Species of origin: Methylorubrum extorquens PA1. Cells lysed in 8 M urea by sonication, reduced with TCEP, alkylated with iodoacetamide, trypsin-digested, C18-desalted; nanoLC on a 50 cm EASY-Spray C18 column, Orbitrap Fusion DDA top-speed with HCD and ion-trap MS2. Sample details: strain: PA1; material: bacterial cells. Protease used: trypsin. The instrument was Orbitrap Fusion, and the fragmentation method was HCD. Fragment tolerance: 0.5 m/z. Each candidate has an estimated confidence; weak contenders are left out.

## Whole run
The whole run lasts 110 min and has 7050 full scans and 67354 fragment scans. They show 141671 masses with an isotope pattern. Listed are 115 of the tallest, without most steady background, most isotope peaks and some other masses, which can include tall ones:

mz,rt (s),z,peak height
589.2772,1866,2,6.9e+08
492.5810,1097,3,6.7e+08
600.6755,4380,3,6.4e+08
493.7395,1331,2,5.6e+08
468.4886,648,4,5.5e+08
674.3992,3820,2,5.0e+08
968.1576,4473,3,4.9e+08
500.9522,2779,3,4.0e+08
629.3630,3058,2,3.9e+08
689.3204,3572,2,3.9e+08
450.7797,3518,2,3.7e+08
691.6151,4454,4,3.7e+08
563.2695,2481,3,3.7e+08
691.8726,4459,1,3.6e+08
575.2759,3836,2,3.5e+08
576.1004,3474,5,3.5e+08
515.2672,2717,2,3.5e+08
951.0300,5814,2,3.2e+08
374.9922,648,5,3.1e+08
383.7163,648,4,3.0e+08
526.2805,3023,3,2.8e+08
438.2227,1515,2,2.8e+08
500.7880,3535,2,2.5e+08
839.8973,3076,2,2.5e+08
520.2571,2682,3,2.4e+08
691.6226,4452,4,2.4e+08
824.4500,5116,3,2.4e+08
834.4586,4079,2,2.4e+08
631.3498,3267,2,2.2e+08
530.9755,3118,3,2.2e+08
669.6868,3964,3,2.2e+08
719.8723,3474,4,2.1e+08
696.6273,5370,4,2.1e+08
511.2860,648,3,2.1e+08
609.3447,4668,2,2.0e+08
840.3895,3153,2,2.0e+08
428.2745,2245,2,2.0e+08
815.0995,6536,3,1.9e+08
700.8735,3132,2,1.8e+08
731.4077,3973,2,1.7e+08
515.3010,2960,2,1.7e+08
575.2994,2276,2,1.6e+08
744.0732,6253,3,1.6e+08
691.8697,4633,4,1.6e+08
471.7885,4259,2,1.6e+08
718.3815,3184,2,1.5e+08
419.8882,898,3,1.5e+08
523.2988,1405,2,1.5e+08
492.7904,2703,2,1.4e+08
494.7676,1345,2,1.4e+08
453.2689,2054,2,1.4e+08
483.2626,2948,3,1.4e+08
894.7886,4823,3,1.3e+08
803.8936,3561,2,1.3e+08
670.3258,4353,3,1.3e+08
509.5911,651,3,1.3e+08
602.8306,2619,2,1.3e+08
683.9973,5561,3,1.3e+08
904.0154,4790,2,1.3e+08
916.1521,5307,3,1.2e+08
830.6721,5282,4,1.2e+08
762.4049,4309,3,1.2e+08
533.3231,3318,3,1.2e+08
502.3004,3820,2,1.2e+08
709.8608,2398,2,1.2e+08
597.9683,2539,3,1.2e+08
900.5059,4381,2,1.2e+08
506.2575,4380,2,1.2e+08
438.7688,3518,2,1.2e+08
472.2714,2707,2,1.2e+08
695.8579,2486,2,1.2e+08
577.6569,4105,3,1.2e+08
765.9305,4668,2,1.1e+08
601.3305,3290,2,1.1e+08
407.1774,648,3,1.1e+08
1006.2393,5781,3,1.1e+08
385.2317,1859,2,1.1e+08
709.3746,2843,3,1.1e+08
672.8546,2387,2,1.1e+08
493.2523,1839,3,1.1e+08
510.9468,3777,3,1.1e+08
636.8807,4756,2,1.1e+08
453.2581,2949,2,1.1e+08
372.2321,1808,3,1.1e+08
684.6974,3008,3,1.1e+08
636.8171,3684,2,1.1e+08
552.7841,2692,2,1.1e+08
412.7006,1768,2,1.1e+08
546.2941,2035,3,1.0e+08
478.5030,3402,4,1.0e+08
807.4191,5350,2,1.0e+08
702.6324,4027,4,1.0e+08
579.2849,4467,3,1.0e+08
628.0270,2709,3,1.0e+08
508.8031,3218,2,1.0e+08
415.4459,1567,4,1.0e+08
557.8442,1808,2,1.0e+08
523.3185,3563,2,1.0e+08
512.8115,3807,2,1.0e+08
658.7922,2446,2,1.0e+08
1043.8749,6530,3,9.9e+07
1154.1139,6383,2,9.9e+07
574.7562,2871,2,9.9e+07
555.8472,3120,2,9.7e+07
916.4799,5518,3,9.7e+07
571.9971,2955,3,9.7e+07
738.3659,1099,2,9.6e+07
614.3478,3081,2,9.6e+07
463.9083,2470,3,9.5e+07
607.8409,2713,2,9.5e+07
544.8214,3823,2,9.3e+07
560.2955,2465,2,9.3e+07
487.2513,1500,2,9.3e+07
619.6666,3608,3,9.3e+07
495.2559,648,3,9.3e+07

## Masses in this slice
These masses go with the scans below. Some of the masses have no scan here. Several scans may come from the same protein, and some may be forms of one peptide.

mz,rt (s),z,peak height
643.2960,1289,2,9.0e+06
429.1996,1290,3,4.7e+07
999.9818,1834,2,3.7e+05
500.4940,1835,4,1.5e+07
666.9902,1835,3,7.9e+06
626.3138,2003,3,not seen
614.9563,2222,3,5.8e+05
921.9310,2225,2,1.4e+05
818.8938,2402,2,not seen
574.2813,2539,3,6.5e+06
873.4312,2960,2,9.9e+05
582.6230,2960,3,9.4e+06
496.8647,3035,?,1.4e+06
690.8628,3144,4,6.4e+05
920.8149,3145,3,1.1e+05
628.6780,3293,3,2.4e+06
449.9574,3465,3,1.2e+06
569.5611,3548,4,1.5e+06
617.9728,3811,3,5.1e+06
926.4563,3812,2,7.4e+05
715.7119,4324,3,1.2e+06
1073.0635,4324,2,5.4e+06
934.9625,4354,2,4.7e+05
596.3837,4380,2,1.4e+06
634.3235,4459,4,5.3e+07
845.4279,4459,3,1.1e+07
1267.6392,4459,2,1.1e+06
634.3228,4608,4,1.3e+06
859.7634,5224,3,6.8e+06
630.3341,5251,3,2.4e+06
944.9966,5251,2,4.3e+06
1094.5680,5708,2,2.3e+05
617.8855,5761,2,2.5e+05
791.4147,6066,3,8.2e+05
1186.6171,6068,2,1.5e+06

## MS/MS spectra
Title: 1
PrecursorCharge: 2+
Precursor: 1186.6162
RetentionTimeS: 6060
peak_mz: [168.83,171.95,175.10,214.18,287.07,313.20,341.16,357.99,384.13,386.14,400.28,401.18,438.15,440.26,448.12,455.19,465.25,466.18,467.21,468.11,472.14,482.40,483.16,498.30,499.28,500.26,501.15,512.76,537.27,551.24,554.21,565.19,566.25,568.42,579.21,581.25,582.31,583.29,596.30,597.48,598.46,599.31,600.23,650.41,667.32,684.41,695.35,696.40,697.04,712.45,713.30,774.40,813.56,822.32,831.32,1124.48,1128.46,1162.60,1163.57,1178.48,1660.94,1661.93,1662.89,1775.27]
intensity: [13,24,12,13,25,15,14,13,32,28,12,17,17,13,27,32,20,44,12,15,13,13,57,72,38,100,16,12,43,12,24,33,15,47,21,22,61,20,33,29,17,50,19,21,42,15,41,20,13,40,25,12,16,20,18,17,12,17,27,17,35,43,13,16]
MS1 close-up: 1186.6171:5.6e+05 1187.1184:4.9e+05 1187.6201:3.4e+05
First choice: NGDNVVLPGTAATWYTDVPLLR
Confidence in the match: almost certain, 99%
Source protein: Sulfate adenylyltransferase subunit 1 (cysN, A9W4X1, Methylorubrum extorquens)
Annotated peaks: 175.10 y1, 498.30 y4, 597.48 y5, 712.45 y6, 813.56 y7, 1162.60 y9, 1660.94 y15, 831.32 y15^2, 287.07 b3, 401.18 b4, 500.26 b5, 599.31 b6, 384.13 b4-NH3, 483.16 b5-NH3, 581.25 b6-H2O, 582.31 b6-NH3, 695.35 b7-NH3, 684.41 a7, 501.15 b5 13C, 583.29 b6-NH3 13C, 600.23 b6 13C, 696.40 b7-NH3 13C, 1661.93 y15 13C

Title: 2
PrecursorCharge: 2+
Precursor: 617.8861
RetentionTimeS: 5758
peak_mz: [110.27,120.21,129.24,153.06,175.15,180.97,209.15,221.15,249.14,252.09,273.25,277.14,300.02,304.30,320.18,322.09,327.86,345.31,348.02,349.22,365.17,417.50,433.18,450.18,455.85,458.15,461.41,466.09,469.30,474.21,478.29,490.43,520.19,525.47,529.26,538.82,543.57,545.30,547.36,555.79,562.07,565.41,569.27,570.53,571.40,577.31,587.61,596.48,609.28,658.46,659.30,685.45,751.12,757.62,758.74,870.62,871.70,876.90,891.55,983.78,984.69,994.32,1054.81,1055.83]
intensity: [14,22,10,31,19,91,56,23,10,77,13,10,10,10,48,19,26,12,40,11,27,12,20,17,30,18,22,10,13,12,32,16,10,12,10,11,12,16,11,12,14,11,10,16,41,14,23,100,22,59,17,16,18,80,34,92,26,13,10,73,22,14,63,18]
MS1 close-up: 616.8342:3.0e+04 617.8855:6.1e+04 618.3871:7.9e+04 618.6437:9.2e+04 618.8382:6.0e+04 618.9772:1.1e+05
First choice: [Carbamyl]-HALLVSLLGIR
Confidence in the match: highly likely, 90%
Source protein: Sulfate adenylyltransferase subunit 1 (cysN, A9W4X1, Methylorubrum extorquens)
Annotated peaks: 175.15 y1, 345.31 y3, 571.40 y5, 658.46 y6, 757.62 y7, 870.62 y8, 983.78 y9, 1054.81 y10, 180.97 b1, 252.09 b2, 365.17 b3, 478.29 b4, 577.31 b5, 153.06 a1, 659.30 y6 13C, 758.74 y7 13C, 871.70 y8 13C, 984.69 y9 13C, 1055.83 y10 13C

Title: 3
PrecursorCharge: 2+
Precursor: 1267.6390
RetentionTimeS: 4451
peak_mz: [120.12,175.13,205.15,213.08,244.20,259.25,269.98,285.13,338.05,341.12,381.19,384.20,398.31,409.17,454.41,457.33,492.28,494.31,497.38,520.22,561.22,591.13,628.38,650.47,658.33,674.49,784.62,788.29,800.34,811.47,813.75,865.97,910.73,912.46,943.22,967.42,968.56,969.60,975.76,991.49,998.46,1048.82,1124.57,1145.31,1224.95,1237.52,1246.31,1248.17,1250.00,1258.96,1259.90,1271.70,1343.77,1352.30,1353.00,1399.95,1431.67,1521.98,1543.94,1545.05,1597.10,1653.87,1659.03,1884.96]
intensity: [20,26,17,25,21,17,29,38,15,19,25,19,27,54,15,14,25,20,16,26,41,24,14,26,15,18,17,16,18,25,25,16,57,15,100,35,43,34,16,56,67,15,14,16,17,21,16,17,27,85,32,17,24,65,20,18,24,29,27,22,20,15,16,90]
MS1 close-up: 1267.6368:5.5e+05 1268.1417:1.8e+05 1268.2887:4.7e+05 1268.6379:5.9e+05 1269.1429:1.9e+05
First choice: GFGFIQPEDGSKDVFVHISAVER
Confidence in the match: almost certain, 99%
Source protein: Cold-shock protein (cspE, A0A1S1P5F5, Methylorubrum extorquens)
Annotated peaks: 175.13 y1, 561.22 y5, 674.49 y6, 811.47 y7, 910.73 y8, 1271.70 y11, 1399.95 y12, 1543.94 y14, 1659.03 y15, 1884.96 y17, 943.22 y17^2, 205.15 b2, 409.17 b4, 650.47 b6, 991.49 b9, 457.33 y4-NH3, 244.20 b3-H2O, 381.19 a4, 494.31 a5, 1258.96 p-H2O^2, 120.12 Imm-F, 1545.05 y14 13C

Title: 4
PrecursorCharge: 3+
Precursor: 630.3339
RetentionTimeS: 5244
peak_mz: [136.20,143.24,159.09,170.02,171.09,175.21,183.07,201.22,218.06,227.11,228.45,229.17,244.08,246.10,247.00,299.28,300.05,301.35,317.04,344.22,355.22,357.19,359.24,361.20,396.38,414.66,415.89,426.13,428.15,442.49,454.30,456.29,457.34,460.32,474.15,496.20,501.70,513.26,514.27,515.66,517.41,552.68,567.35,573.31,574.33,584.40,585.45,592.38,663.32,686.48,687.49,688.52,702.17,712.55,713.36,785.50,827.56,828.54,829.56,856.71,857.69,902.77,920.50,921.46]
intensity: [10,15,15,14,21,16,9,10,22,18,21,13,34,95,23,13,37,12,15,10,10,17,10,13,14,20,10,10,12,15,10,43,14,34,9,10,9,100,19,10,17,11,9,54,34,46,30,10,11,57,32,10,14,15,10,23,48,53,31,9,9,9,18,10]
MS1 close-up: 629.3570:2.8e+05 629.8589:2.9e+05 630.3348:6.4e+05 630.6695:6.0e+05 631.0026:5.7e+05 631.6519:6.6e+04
First choice: NMATGASTADLAVILVDAR
Confidence in the match: almost certain, 99%
Source protein: Sulfate adenylyltransferase subunit 1 (cysN, A9W4X1, Methylorubrum extorquens)
Annotated peaks: 175.21 y1, 361.20 y3, 460.32 y4, 573.31 y5, 686.48 y6, 785.50 y7, 317.04 b3, 517.41 b11^2, 552.68 b12^2, 218.06 a2, 229.17 y2-NH3 or b2-NH3, 246.10 b2 or y2, 687.49 y6 13C

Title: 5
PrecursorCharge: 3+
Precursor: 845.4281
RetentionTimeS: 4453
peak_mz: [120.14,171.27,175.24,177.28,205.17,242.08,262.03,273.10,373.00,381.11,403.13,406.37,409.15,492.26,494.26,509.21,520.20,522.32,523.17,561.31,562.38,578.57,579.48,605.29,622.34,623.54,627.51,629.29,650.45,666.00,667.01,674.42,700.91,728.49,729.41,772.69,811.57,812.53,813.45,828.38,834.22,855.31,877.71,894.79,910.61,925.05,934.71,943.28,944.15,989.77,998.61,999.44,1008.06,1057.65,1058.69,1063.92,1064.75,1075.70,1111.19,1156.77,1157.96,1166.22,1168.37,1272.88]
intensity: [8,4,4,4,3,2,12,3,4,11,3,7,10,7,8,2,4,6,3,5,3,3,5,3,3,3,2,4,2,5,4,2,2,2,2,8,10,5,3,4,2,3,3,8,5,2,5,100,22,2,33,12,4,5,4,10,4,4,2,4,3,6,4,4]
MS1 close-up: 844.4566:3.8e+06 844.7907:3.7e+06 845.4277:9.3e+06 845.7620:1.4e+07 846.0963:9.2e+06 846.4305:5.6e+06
The same neutral mass as scan 3, in a different charge state and at about the same time. Recurring here: that scan's b4, b6, y1, y5, y6, y7, y8 and y17^2.
First choice: GFGFIQPEDGSKDVFVHISAVER
Confidence in the match: almost certain, 99%
Source protein: Cold-shock protein (cspE, A0A1S1P5F5, Methylorubrum extorquens)
Annotated peaks: 175.24 y1, 403.13 y3, 561.31 y5, 674.42 y6, 811.57 y7, 910.61 y8, 1057.65 y9, 772.69 y14^2, 894.79 y16^2, 943.28 y17^2, 1063.92 y19^2, 205.17 b2, 262.03 b3, 409.15 b4, 522.32 b5, 650.45 b6, 381.11 a4, 494.26 a5, 120.14 Imm-F, 523.17 b5 13C, 812.53 y7 13C, 1058.69 y9 13C

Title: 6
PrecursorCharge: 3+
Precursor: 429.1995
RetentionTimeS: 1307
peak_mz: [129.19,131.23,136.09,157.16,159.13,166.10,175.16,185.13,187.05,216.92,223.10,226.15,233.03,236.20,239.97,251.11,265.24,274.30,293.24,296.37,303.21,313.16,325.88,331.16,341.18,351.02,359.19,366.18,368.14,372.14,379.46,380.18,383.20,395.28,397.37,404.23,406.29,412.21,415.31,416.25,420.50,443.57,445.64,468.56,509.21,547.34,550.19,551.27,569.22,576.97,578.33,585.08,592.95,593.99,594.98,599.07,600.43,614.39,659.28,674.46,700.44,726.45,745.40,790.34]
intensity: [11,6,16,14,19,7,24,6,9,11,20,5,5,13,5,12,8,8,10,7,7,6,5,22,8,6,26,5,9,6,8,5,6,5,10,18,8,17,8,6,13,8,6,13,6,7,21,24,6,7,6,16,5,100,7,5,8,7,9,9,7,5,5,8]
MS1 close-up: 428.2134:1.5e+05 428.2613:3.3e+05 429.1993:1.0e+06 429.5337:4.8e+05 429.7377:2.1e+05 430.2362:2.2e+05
First choice: VSYEMETDRR
Confidence in the match: almost certain, 99%
Source protein: Cold-shock protein (cspE, A0A1S1P5F5, Methylorubrum extorquens)
Annotated peaks: 175.16 y1, 331.16 y2, 274.30 y4^2, 404.23 y6^2, 468.56 y7^2, 550.19 y8^2, 593.99 y9^2, 187.05 b2, 420.50 b7^2, 159.13 a2, 136.09 Imm-Y

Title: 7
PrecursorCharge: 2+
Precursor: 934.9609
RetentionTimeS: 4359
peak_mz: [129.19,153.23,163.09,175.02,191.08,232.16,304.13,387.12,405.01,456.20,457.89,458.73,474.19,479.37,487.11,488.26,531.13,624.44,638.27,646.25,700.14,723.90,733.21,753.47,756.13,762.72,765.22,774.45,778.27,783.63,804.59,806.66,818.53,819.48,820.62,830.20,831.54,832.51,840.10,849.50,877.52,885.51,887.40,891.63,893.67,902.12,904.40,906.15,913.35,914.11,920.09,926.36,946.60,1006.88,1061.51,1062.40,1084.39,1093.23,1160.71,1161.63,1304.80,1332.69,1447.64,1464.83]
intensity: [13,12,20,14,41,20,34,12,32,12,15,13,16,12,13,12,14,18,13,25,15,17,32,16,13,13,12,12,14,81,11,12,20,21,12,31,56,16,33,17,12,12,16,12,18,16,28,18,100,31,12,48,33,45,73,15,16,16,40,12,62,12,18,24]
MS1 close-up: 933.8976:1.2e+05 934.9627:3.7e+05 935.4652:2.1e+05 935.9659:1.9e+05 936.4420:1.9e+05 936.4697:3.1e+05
First choice: [Carbamyl]-FITC[Carbamidomethyl]GSVDDGKSTLIGR
Confidence in the match: highly likely, 85%
Source protein: Sulfate adenylyltransferase subunit 1 (cysN, A9W4X1, Methylorubrum extorquens)
Annotated peaks: 175.02 y1, 232.16 y2, 646.25 y6, 774.45 y7, 831.54 y8, 946.60 y9, 1061.51 y10, 1160.71 y11, 624.44 y12^2, 1304.80 y13, 1464.83 y14, 733.21 y14^2, 783.63 y15^2, 840.10 y16^2, 191.08 b1, 304.13 b2, 405.01 b3, 819.48 b15^2, 1447.64 y14-NH3, 387.12 b3-H2O, 163.09 a1, 926.36 p-H2O^2, 832.51 y8 13C, 1062.40 y10 13C, 1161.63 y11 13C

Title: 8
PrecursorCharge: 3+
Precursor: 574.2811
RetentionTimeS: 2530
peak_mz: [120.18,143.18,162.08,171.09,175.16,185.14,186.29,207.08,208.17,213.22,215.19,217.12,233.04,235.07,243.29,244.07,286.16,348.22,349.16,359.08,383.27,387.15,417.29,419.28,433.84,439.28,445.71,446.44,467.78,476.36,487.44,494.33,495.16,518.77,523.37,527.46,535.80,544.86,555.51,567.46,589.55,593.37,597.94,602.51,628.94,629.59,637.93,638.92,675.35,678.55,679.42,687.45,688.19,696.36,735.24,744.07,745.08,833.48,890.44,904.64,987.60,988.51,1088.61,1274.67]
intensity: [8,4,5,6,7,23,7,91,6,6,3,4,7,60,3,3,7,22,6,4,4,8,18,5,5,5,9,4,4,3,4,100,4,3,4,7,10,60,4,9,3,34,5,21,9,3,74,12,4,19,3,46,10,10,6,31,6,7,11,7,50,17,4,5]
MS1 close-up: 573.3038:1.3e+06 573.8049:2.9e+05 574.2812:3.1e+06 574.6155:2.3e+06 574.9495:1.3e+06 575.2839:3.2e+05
First choice: SFIVADTPGHEQYTR
Confidence in the match: almost certain, 99%
Source protein: Sulfate adenylyltransferase subunit 1 (cysN, A9W4X1, Methylorubrum extorquens)
Annotated peaks: 175.16 y1, 439.28 y3, 567.46 y4, 696.36 y5, 833.48 y6, 417.29 y6^2, 890.44 y7, 445.71 y7^2, 987.60 y8, 494.33 y8^2, 1088.61 y9, 544.86 y9^2, 602.51 y10^2, 1274.67 y11, 637.93 y11^2, 687.45 y12^2, 744.07 y13^2, 235.07 b2, 348.22 b3, 535.80 y9-H2O^2, 593.37 y10-H2O^2, 628.94 y11-H2O^2, 678.55 y12-H2O^2, 217.12 b2-H2O, 207.08 a2, 419.28 a4, 120.18 Imm-F, 988.51 y8 13C

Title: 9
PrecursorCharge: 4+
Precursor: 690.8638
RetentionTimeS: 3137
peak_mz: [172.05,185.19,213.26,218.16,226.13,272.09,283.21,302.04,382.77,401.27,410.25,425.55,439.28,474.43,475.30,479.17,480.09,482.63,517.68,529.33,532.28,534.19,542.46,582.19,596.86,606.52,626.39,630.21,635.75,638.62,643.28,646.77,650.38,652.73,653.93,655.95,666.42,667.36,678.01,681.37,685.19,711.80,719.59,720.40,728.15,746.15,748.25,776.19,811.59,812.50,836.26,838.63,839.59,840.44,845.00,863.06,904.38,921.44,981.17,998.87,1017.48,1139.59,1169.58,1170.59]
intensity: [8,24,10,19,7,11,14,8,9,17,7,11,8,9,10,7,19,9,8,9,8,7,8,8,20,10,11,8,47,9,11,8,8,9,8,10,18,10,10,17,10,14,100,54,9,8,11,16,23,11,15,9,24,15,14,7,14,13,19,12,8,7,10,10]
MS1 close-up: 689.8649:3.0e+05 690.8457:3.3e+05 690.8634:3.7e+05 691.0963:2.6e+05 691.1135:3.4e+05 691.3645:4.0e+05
First choice: STLVNTLAGPGQALPQETGGIREHDAK
Confidence in the match: highly likely, 90%
Source protein: Small ribosomal subunit biogenesis GTPase RsgA (rsgA, A0AAX3WJV6, Methylorubrum extorquens)
Annotated peaks: 218.16 y2, 542.46 y10^2, 719.59 y13^2, 480.09 y13^3, 776.19 y14^2, 517.68 y14^3, 811.59 y15^2, 904.38 y17^2, 635.75 y18^3, 981.17 y19^2, 302.04 b3, 401.27 b4, 1139.59 b12, 582.19 y5-NH3, 596.86 b13-H2O^2, 839.59 b17^2 or b9-H2O

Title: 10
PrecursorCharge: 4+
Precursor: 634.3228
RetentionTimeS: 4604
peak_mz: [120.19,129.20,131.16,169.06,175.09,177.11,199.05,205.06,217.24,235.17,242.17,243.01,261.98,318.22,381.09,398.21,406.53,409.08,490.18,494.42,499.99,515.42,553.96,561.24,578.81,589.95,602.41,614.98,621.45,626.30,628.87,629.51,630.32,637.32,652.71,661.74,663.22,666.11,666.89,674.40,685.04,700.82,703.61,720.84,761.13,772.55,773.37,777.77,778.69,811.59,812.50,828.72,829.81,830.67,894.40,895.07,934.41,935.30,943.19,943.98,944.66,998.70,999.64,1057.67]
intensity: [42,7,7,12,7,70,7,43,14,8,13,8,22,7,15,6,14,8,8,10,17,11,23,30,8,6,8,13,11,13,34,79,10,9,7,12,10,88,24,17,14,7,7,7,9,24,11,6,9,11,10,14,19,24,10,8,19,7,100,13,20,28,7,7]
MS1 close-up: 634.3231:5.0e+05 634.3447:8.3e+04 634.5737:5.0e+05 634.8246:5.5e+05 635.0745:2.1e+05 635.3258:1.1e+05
Same neutral mass as scan 5, at another charge, but 3 min later. Recurring here: scan 5's b4, y1, y5, y6, y7, y14^2, y16^2 and y17^2.
First choice: GFGFIQPEDGSKDVFVHISAVER
Confidence in the match: almost certain, 99%
Source protein: Cold-shock protein (cspE, A0A1S1P5F5, Methylorubrum extorquens)
Annotated peaks: 175.09 y1, 561.24 y5, 674.40 y6, 811.59 y7, 578.81 y10^2, 700.82 y12^2, 772.55 y14^2, 515.42 y14^3, 829.81 y15^2, 553.96 y15^3, 894.40 y16^2, 943.19 y17^2, 628.87 y17^3, 205.06 b2, 261.98 b3, 409.08 b4, 177.11 a2, 120.19 Imm-F

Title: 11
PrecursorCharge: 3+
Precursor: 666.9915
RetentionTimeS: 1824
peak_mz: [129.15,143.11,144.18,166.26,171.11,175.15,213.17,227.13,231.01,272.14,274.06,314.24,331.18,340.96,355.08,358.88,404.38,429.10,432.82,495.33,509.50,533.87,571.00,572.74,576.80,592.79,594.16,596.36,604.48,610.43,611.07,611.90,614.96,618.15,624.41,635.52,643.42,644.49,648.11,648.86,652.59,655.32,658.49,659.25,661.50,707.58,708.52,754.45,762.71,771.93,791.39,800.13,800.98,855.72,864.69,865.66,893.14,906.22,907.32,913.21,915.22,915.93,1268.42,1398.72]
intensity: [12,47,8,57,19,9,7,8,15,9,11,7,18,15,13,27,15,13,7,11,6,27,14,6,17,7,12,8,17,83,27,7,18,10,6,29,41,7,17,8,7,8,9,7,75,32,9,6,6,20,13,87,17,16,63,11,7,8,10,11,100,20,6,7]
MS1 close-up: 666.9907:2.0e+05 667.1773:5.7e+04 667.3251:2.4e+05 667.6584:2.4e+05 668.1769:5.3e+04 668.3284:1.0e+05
Compared with scan 6, this peptide measures about 713.38 Da heavier. Recurring here: scan 6's y1, y2, y4^2, y6^2 and y9^2.
First choice: GLTEGQKVSYEMETDRR
Confidence in the match: almost certain, 99%
Source protein: Cold-shock protein (cspE, A0A1S1P5F5, Methylorubrum extorquens)
Annotated peaks: 175.15 y1, 331.18 y2, 166.26 y2^2, 274.06 y4^2, 404.38 y6^2, 594.16 y9^2, 643.42 y10^2, 707.58 y11^2, 800.13 y13^2, 533.87 y13^3, 864.69 y14^2, 576.80 y14^3, 915.22 y15^2, 610.43 y15^3, 648.11 y16^3, 171.11 b2, 272.14 b3, 913.21 b16^2, 314.24 y2-NH3, 143.11 a2

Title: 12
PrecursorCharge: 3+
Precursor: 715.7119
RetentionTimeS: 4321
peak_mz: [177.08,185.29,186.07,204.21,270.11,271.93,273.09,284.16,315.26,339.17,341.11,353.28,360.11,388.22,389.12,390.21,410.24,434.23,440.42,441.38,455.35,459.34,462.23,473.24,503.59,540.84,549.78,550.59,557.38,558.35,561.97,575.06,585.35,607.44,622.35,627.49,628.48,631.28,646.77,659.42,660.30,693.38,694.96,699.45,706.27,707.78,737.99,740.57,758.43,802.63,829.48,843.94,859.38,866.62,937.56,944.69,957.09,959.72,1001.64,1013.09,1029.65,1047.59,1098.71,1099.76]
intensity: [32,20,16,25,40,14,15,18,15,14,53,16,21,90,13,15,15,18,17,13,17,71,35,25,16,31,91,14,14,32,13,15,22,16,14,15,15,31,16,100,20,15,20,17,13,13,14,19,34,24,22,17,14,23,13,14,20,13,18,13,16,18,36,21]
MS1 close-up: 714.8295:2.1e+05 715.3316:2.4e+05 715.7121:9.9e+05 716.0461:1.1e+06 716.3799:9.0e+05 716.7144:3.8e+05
First choice: GFSGLIASGSVAPGDAVTVAPSGK
Confidence in the match: almost certain, 99%
Source protein: Sulfate adenylyltransferase subunit 1 (cysN, A9W4X1, Methylorubrum extorquens)
Annotated peaks: 204.21 y2, 388.22 y4, 459.34 y5, 558.35 y6, 659.42 y7, 758.43 y8, 829.48 y9, 1001.64 y11, 1098.71 y12, 549.78 y12^2, 585.35 y13^2, 462.23 b5, 1047.59 b12, 843.94 b19^2, 540.84 y12-H2O^2, 557.38 b6-H2O, 177.08 a2, 434.23 a5, 389.12 y4 13C, 660.30 y7 13C, 1099.76 y12 13C

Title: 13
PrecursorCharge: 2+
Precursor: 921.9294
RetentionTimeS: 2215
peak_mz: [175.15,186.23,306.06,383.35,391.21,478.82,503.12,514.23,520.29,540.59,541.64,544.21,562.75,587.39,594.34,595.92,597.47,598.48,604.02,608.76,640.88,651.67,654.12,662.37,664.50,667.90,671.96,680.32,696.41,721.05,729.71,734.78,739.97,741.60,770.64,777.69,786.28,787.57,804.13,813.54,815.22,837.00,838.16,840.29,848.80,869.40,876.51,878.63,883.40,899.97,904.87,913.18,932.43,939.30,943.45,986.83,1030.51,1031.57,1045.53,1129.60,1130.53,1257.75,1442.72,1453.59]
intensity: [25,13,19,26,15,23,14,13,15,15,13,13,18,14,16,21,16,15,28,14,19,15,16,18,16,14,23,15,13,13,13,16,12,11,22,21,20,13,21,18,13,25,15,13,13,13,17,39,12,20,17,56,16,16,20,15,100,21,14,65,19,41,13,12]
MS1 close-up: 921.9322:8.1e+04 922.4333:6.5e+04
First choice: GLTEGQKVSYEMETDR
Confidence in the match: almost certain, 99%
Source protein: Cold-shock protein (cspE, A0A1S1P5F5, Methylorubrum extorquens)
Annotated peaks: 175.15 y1, 391.21 y3, 520.29 y4, 943.45 y7, 1030.51 y8, 1129.60 y9, 1257.75 y10, 1442.72 y12, 837.00 y14^2, 813.54 b8, 383.35 b4-H2O, 696.41 b7-H2O, 1045.53 b10-H2O, 913.18 p-H2O^2, 1031.57 y8 13C, 1130.53 y9 13C

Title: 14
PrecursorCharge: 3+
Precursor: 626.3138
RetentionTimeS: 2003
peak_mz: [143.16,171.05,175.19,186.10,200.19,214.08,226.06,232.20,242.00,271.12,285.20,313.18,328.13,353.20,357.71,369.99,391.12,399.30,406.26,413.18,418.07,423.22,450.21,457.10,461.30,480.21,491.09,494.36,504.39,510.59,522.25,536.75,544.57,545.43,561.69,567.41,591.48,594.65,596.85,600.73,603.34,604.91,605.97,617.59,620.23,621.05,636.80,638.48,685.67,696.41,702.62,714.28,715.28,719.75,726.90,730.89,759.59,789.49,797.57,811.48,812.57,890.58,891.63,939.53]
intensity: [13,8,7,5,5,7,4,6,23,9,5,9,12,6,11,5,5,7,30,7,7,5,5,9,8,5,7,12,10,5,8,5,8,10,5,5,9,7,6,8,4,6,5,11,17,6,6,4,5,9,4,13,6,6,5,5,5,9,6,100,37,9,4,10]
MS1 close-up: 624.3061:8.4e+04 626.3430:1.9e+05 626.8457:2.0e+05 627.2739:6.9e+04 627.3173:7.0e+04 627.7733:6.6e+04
Against scan 8, the neutral mass is about 156.10 Da heavier. The peaks in common include scan 8's y1, y4 and y5. Shifted by that mass: scan 8's b3 to 504.39 (b4 here).
First choice: RSFIVADTPGHEQYTR
Confidence in the match: highly likely, 90%
Source protein: Sulfate adenylyltransferase subunit 1 (cysN, A9W4X1, Methylorubrum extorquens)
Annotated peaks: 175.19 y1, 567.41 y4, 696.41 y5, 504.39 b4, 603.34 b5, 789.49 b7, 591.48 b11^2, 494.36 y8^2 or b9^2, 890.58 b8 or y7

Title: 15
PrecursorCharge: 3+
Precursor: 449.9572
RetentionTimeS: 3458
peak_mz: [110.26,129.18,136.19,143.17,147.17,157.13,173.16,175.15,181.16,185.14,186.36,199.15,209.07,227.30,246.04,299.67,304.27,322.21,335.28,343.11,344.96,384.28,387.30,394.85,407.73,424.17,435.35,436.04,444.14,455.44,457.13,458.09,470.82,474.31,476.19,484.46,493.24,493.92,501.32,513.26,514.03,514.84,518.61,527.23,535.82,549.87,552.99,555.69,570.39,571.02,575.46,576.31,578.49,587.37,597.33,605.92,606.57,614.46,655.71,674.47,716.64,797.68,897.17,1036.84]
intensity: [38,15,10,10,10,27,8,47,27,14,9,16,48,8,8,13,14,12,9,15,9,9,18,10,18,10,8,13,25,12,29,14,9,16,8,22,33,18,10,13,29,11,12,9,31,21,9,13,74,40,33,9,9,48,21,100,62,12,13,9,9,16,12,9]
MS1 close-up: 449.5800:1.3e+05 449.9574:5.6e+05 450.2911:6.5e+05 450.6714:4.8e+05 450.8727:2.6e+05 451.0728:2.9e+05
First choice: HALLVSLLGIRR
Confidence in the match: almost certain, 99%
Source protein: Sulfate adenylyltransferase subunit 1 (cysN, A9W4X1, Methylorubrum extorquens)
Annotated peaks: 175.15 y1, 501.32 y4, 614.46 y5, 407.73 y7^2, 457.13 y8^2, 514.03 y9^2, 343.11 y9^3, 570.39 y10^2, 605.92 y11^2, 209.07 b2, 322.21 b3, 435.35 b4, 424.17 b8^2, 587.37 b11^2, 157.13 y1-H2O, 578.49 b11-H2O^2, 181.16 a2, 110.26 Imm-H

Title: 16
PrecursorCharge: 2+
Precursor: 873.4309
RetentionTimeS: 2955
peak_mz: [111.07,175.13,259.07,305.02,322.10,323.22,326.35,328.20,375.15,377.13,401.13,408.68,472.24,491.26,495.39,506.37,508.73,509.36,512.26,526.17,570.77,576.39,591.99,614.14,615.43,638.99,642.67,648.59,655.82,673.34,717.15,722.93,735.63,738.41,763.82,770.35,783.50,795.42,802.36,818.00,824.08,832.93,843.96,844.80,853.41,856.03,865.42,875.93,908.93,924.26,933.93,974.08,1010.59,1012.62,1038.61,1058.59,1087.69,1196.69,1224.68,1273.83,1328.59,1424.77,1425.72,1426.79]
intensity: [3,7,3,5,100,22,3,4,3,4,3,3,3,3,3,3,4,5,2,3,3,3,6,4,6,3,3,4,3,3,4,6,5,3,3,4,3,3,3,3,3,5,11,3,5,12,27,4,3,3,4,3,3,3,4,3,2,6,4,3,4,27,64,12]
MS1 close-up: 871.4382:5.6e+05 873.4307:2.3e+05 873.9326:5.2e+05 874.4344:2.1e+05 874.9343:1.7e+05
First choice: MPVQWVNRPNSDFR
Confidence in the match: highly likely, 90%
Source protein: Sulfate adenylyltransferase subunit 1 (cysN, A9W4X1, Methylorubrum extorquens)
Annotated peaks: 175.13 y1, 322.10 y2, 328.20 b3, 1424.77 b12, 1087.69 y9-NH3

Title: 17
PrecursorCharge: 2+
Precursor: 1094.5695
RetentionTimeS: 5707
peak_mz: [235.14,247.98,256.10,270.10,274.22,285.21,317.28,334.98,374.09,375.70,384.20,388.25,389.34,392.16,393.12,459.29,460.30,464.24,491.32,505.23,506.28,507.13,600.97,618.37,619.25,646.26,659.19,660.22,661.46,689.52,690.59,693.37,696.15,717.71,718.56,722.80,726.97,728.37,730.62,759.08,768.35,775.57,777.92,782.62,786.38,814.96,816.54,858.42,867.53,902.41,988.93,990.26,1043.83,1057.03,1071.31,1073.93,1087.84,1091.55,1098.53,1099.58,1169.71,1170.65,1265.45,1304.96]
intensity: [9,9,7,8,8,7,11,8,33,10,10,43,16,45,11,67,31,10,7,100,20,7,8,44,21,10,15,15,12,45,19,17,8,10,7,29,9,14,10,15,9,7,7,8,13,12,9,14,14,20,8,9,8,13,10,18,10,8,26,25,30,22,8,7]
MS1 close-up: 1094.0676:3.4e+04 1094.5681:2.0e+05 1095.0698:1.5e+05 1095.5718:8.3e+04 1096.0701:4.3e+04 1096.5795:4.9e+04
First choice: [Carbamyl]-GFSGLIASGSVAPGDAVTVAPSGK
Confidence in the match: about even, 40%
Source protein: Sulfate adenylyltransferase subunit 1 (cysN, A9W4X1, Methylorubrum extorquens), if the peptide is right
Annotated peaks: 388.25 y4, 459.29 y5, 1098.53 y12, 392.16 b4, 505.23 b5, 618.37 b6, 689.52 b7, 274.22 y3-NH3, 374.09 b4-H2O, 902.41 b10-H2O, 1169.71 y13 or b13-H2O, 393.12 b4 13C, 506.28 b5 13C, 619.25 b6 13C, 690.59 b7 13C

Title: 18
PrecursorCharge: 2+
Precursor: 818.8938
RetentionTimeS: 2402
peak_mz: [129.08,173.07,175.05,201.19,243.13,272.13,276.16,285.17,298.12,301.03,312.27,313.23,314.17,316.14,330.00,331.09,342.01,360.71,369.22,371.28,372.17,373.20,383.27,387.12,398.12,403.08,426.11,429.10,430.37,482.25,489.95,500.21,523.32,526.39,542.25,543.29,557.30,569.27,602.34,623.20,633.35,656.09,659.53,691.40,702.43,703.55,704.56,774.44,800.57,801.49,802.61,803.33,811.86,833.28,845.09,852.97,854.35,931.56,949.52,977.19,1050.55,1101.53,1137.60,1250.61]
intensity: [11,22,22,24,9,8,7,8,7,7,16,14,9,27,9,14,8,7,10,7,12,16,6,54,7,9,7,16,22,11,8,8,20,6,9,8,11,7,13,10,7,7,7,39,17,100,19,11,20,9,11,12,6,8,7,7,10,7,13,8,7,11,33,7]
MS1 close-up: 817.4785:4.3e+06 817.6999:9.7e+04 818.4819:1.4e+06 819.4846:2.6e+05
First choice: TVDAISTEEPAPHAGAA
Confidence in the match: almost certain, 99%
Source protein: Transglutaminase family protein (KEC54_14760, A0AAX3W8Z2, Methylorubrum extorquens)
Annotated peaks: 523.32 y6, 691.40 y8, 949.52 y10, 1050.55 y11, 1137.60 y12, 1250.61 y13, 201.19 b2, 316.14 b3, 387.12 b4, 500.21 b5, 774.44 b16^2, 931.56 y10-H2O, 298.12 b3-H2O, 369.22 b4-H2O, 482.25 b5-H2O, 173.07 a2

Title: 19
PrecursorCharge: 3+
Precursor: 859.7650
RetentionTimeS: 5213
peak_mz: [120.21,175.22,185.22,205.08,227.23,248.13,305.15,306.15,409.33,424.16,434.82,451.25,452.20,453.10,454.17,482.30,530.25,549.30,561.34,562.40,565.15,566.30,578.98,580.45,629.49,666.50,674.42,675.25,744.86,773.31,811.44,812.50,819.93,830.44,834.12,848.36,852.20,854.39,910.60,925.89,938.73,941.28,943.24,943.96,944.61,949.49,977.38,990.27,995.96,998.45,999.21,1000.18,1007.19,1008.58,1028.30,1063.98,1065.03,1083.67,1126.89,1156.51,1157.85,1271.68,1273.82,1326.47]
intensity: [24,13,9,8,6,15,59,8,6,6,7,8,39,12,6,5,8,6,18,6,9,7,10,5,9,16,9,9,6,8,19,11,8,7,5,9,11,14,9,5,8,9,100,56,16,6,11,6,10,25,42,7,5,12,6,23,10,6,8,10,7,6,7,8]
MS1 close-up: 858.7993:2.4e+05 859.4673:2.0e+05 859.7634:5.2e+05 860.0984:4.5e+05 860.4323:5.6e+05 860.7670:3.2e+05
Relative to scan 3, the neutral mass is about 43.01 Da heavier. Recurring here: that scan's y1, y5, y6, y7, y8, y11 and y17^2. Moved by the same mass: that scan's b2 to 248.13, b4 to 452.20.
First choice: [Carbamyl]-GFGFIQPEDGSKDVFVHISAVER
Confidence in the match: highly likely, 90%
Source protein: Cold-shock protein (cspE, A0A1S1P5F5, Methylorubrum extorquens)
Annotated peaks: 175.22 y1, 561.34 y5, 674.42 y6, 811.44 y7, 910.60 y8, 578.98 y10^2, 1271.68 y11, 943.24 y17^2, 1007.19 y18^2, 1063.98 y19^2, 248.13 b2, 305.15 b3, 452.20 b4, 565.15 b5, 773.31 b7-NH3, 120.21 Imm-F, 453.10 b4 13C, 562.40 y5 13C, 812.50 y7 13C

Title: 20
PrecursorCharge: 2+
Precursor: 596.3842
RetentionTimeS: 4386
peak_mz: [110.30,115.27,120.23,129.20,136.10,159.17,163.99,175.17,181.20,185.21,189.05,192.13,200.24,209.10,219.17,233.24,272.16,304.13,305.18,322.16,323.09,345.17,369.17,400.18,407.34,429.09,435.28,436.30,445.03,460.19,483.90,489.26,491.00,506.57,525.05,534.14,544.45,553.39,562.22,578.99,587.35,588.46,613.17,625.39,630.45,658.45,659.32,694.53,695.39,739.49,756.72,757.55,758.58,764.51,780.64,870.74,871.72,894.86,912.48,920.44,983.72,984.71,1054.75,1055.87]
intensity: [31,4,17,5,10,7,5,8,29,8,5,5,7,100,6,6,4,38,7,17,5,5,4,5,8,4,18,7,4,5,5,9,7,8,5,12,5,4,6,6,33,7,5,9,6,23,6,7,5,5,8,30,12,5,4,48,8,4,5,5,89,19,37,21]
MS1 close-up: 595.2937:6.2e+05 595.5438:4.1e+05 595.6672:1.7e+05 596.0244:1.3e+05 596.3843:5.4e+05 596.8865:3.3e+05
Compared with scan 2, the neutral mass is about 43.00 Da lighter. The peaks in common include scan 2's y1, y3, y6, y7, y8, y9 and y10. Moved by the same mass: that scan's b2 to 209.10, b3 to 322.16, b4 to 435.28.
First choice: HALLVSLLGIR
Confidence in the match: almost certain, 99%
Source protein: Sulfate adenylyltransferase subunit 1 (cysN, A9W4X1, Methylorubrum extorquens)
Annotated peaks: 175.17 y1, 345.17 y3, 658.45 y6, 757.55 y7, 870.74 y8, 983.72 y9, 1054.75 y10, 209.10 b2, 322.16 b3, 435.28 b4, 553.39 y5-H2O, 739.49 y7-H2O, 304.13 b3-H2O, 181.20 a2, 407.34 a4, 587.35 p-H2O^2, 436.30 b4 13C, 659.32 y6 13C, 758.58 y7 13C, 871.72 y8 13C, 984.71 y9 13C, 1055.87 y10 13C

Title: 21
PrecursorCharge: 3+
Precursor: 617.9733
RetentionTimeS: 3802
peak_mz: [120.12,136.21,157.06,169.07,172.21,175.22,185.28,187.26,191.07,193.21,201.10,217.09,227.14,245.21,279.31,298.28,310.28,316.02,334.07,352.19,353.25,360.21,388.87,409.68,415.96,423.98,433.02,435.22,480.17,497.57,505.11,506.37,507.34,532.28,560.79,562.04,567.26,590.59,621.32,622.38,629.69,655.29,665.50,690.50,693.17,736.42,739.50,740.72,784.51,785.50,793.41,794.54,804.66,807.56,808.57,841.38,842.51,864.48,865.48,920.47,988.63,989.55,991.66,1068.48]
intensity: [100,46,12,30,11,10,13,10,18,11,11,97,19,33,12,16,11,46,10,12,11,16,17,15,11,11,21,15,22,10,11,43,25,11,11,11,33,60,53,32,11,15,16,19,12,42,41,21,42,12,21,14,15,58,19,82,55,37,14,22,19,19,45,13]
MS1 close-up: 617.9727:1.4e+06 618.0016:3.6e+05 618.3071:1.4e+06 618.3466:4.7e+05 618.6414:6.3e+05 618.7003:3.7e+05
First choice: TIHQSPEAFGYDAFLR
Confidence in the match: almost certain, 99%
Source protein: Sulfate adenylyltransferase subunit 1 (cysN, A9W4X1, Methylorubrum extorquens)
Annotated peaks: 175.22 y1, 435.22 y3, 621.32 y5, 784.51 y6, 841.38 y7, 988.63 y8, 352.19 b3, 480.17 b4, 567.26 b5, 793.41 b7, 864.48 b8, 433.02 b8^2, 1068.48 b10, 157.06 y1-H2O, 187.26 a2, 506.37 y4 or b9^2, 120.12 Imm-F, 136.21 Imm-Y, 785.50 y6 13C, 842.51 y7 13C, 865.48 b8 13C

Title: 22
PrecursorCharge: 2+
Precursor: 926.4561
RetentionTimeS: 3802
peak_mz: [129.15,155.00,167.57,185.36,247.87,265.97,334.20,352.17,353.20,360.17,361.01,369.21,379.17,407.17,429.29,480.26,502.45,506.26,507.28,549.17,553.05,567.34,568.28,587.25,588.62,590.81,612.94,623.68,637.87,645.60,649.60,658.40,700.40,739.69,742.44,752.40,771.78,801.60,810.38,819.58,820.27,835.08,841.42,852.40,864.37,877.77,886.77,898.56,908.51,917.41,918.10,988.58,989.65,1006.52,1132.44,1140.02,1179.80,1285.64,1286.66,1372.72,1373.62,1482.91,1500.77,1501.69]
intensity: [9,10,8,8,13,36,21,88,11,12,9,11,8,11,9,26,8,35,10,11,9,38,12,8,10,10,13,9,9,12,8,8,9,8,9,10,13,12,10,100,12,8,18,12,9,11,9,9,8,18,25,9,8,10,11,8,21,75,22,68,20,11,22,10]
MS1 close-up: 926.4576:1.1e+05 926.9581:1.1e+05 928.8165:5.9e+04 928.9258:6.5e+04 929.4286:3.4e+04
The same neutral mass as scan 21, at another charge and at about the same time. Shared peaks include that scan's b3, b4, b5, b8, y7 and y8.
First choice: TIHQSPEAFGYDAFLR
Confidence in the match: highly likely, 90%
Source protein: Sulfate adenylyltransferase subunit 1 (cysN, A9W4X1, Methylorubrum extorquens)
Annotated peaks: 506.26 y4, 841.42 y7, 988.58 y8, 1285.64 y11, 1372.72 y12, 1500.77 y13, 819.58 y14^2, 352.17 b3, 480.26 b4, 567.34 b5, 864.37 b8, 334.20 b3-H2O, 917.41 p-H2O^2, 353.20 b3 13C, 507.28 y4 13C, 568.28 b5 13C, 1286.66 y11 13C, 1373.62 y12 13C, 1501.69 y13 13C

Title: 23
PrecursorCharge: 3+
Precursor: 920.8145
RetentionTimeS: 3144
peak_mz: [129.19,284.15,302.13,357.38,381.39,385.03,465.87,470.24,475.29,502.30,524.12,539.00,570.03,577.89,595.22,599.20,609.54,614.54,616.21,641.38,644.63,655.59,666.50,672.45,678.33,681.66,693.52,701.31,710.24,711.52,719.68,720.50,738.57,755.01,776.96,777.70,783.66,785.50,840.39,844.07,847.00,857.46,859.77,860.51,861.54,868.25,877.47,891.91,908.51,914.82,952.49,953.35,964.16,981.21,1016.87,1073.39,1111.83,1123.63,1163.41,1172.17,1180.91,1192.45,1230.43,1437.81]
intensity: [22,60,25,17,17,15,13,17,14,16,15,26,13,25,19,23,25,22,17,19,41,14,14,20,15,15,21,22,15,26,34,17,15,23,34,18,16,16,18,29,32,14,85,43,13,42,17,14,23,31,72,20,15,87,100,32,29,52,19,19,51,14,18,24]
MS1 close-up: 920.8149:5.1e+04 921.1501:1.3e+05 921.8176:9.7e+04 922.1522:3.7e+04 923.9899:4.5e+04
Same neutral mass as scan 9, in a different charge state and at about the same time. Shared peaks include that scan's b3, y13^2 and y19^2.
First choice: STLVNTLAGPGQALPQETGGIREHDAK
Confidence in the match: highly likely, 90%
Source protein: Small ribosomal subunit biogenesis GTPase RsgA (rsgA, A0AAX3WJV6, Methylorubrum extorquens)
Annotated peaks: 470.24 y4, 599.20 y5, 868.25 y7, 1437.81 y13, 719.68 y13^2, 952.49 y18^2, 981.21 y19^2, 1016.87 y20^2, 678.33 y20^3, 1073.39 y21^2, 1123.63 y22^2, 1180.91 y23^2, 1230.43 y24^2, 891.91 y26^3, 302.13 b3, 616.21 b6, 857.46 b9, 908.51 y8-NH3, 284.15 b3-H2O, 840.39 b9-NH3, 914.82 p-H2O^3

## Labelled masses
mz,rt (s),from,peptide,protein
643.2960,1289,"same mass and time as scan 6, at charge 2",VSYEMETDRR,cspE
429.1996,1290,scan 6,VSYEMETDRR,cspE
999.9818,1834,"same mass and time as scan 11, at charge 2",GLTEGQKVSYEMETDRR,cspE
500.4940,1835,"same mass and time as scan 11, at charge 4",GLTEGQKVSYEMETDRR,cspE
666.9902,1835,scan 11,GLTEGQKVSYEMETDRR,cspE
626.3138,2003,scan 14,RSFIVADTPGHEQYTR,cysN
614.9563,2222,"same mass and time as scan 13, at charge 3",GLTEGQKVSYEMETDR,cspE
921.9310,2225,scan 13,GLTEGQKVSYEMETDR,cspE
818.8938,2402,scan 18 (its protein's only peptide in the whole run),TVDAISTEEPAPHAGAA,Transglutaminase family protein (A0AAX3W8Z2) (rests on one peptide)
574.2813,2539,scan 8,SFIVADTPGHEQYTR,cysN
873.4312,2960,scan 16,MPVQWVNRPNSDFR,cysN
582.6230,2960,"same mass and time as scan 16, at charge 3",MPVQWVNRPNSDFR,cysN
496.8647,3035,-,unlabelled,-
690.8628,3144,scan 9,STLVNTLAGPGQALPQETGGIREHDAK,rsgA
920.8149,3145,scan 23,STLVNTLAGPGQALPQETGGIREHDAK,rsgA
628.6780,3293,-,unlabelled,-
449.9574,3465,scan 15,HALLVSLLGIRR,cysN
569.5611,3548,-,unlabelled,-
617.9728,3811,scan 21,TIHQSPEAFGYDAFLR,cysN
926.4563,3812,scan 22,TIHQSPEAFGYDAFLR,cysN
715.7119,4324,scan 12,GFSGLIASGSVAPGDAVTVAPSGK,cysN
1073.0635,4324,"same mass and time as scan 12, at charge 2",GFSGLIASGSVAPGDAVTVAPSGK,cysN
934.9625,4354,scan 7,[Carbamyl]-FITC[Carbamidomethyl]GSVDDGKSTLIGR,cysN
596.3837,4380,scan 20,HALLVSLLGIR,cysN
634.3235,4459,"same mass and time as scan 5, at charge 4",GFGFIQPEDGSKDVFVHISAVER,cspE
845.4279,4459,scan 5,GFGFIQPEDGSKDVFVHISAVER,cspE
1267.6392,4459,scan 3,GFGFIQPEDGSKDVFVHISAVER,cspE
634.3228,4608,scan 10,GFGFIQPEDGSKDVFVHISAVER,cspE
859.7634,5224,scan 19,[Carbamyl]-GFGFIQPEDGSKDVFVHISAVER,cspE
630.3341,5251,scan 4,NMATGASTADLAVILVDAR,cysN
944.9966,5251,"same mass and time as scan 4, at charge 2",NMATGASTADLAVILVDAR,cysN
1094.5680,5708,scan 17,[Carbamyl]-GFSGLIASGSVAPGDAVTVAPSGK (only a guess),"cysN, if the peptide is right"
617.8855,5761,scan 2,[Carbamyl]-HALLVSLLGIR,cysN
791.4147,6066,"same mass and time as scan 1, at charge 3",NGDNVVLPGTAATWYTDVPLLR,cysN
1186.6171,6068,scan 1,NGDNVVLPGTAATWYTDVPLLR,cysN

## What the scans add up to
- Scans 1, 2, 4, 7, 8, 12, 14, 15, 16, 20, 21 and 22: 10 peptides of Sulfate adenylyltransferase subunit 1 (cysN, A9W4X1, Methylorubrum extorquens). These scans cover residues 2-17, 27-43, 104-138, 148-159, 205-226 and 244-281 of its 469 residues. Scan 17 may belong here too.
- Scans 3, 5, 6, 10, 11, 13 and 19: 4 peptides of Cold-shock protein (cspE, A0A1S1P5F5, Methylorubrum extorquens). These scans cover residues 14-36 and 41-57 of its 69 residues.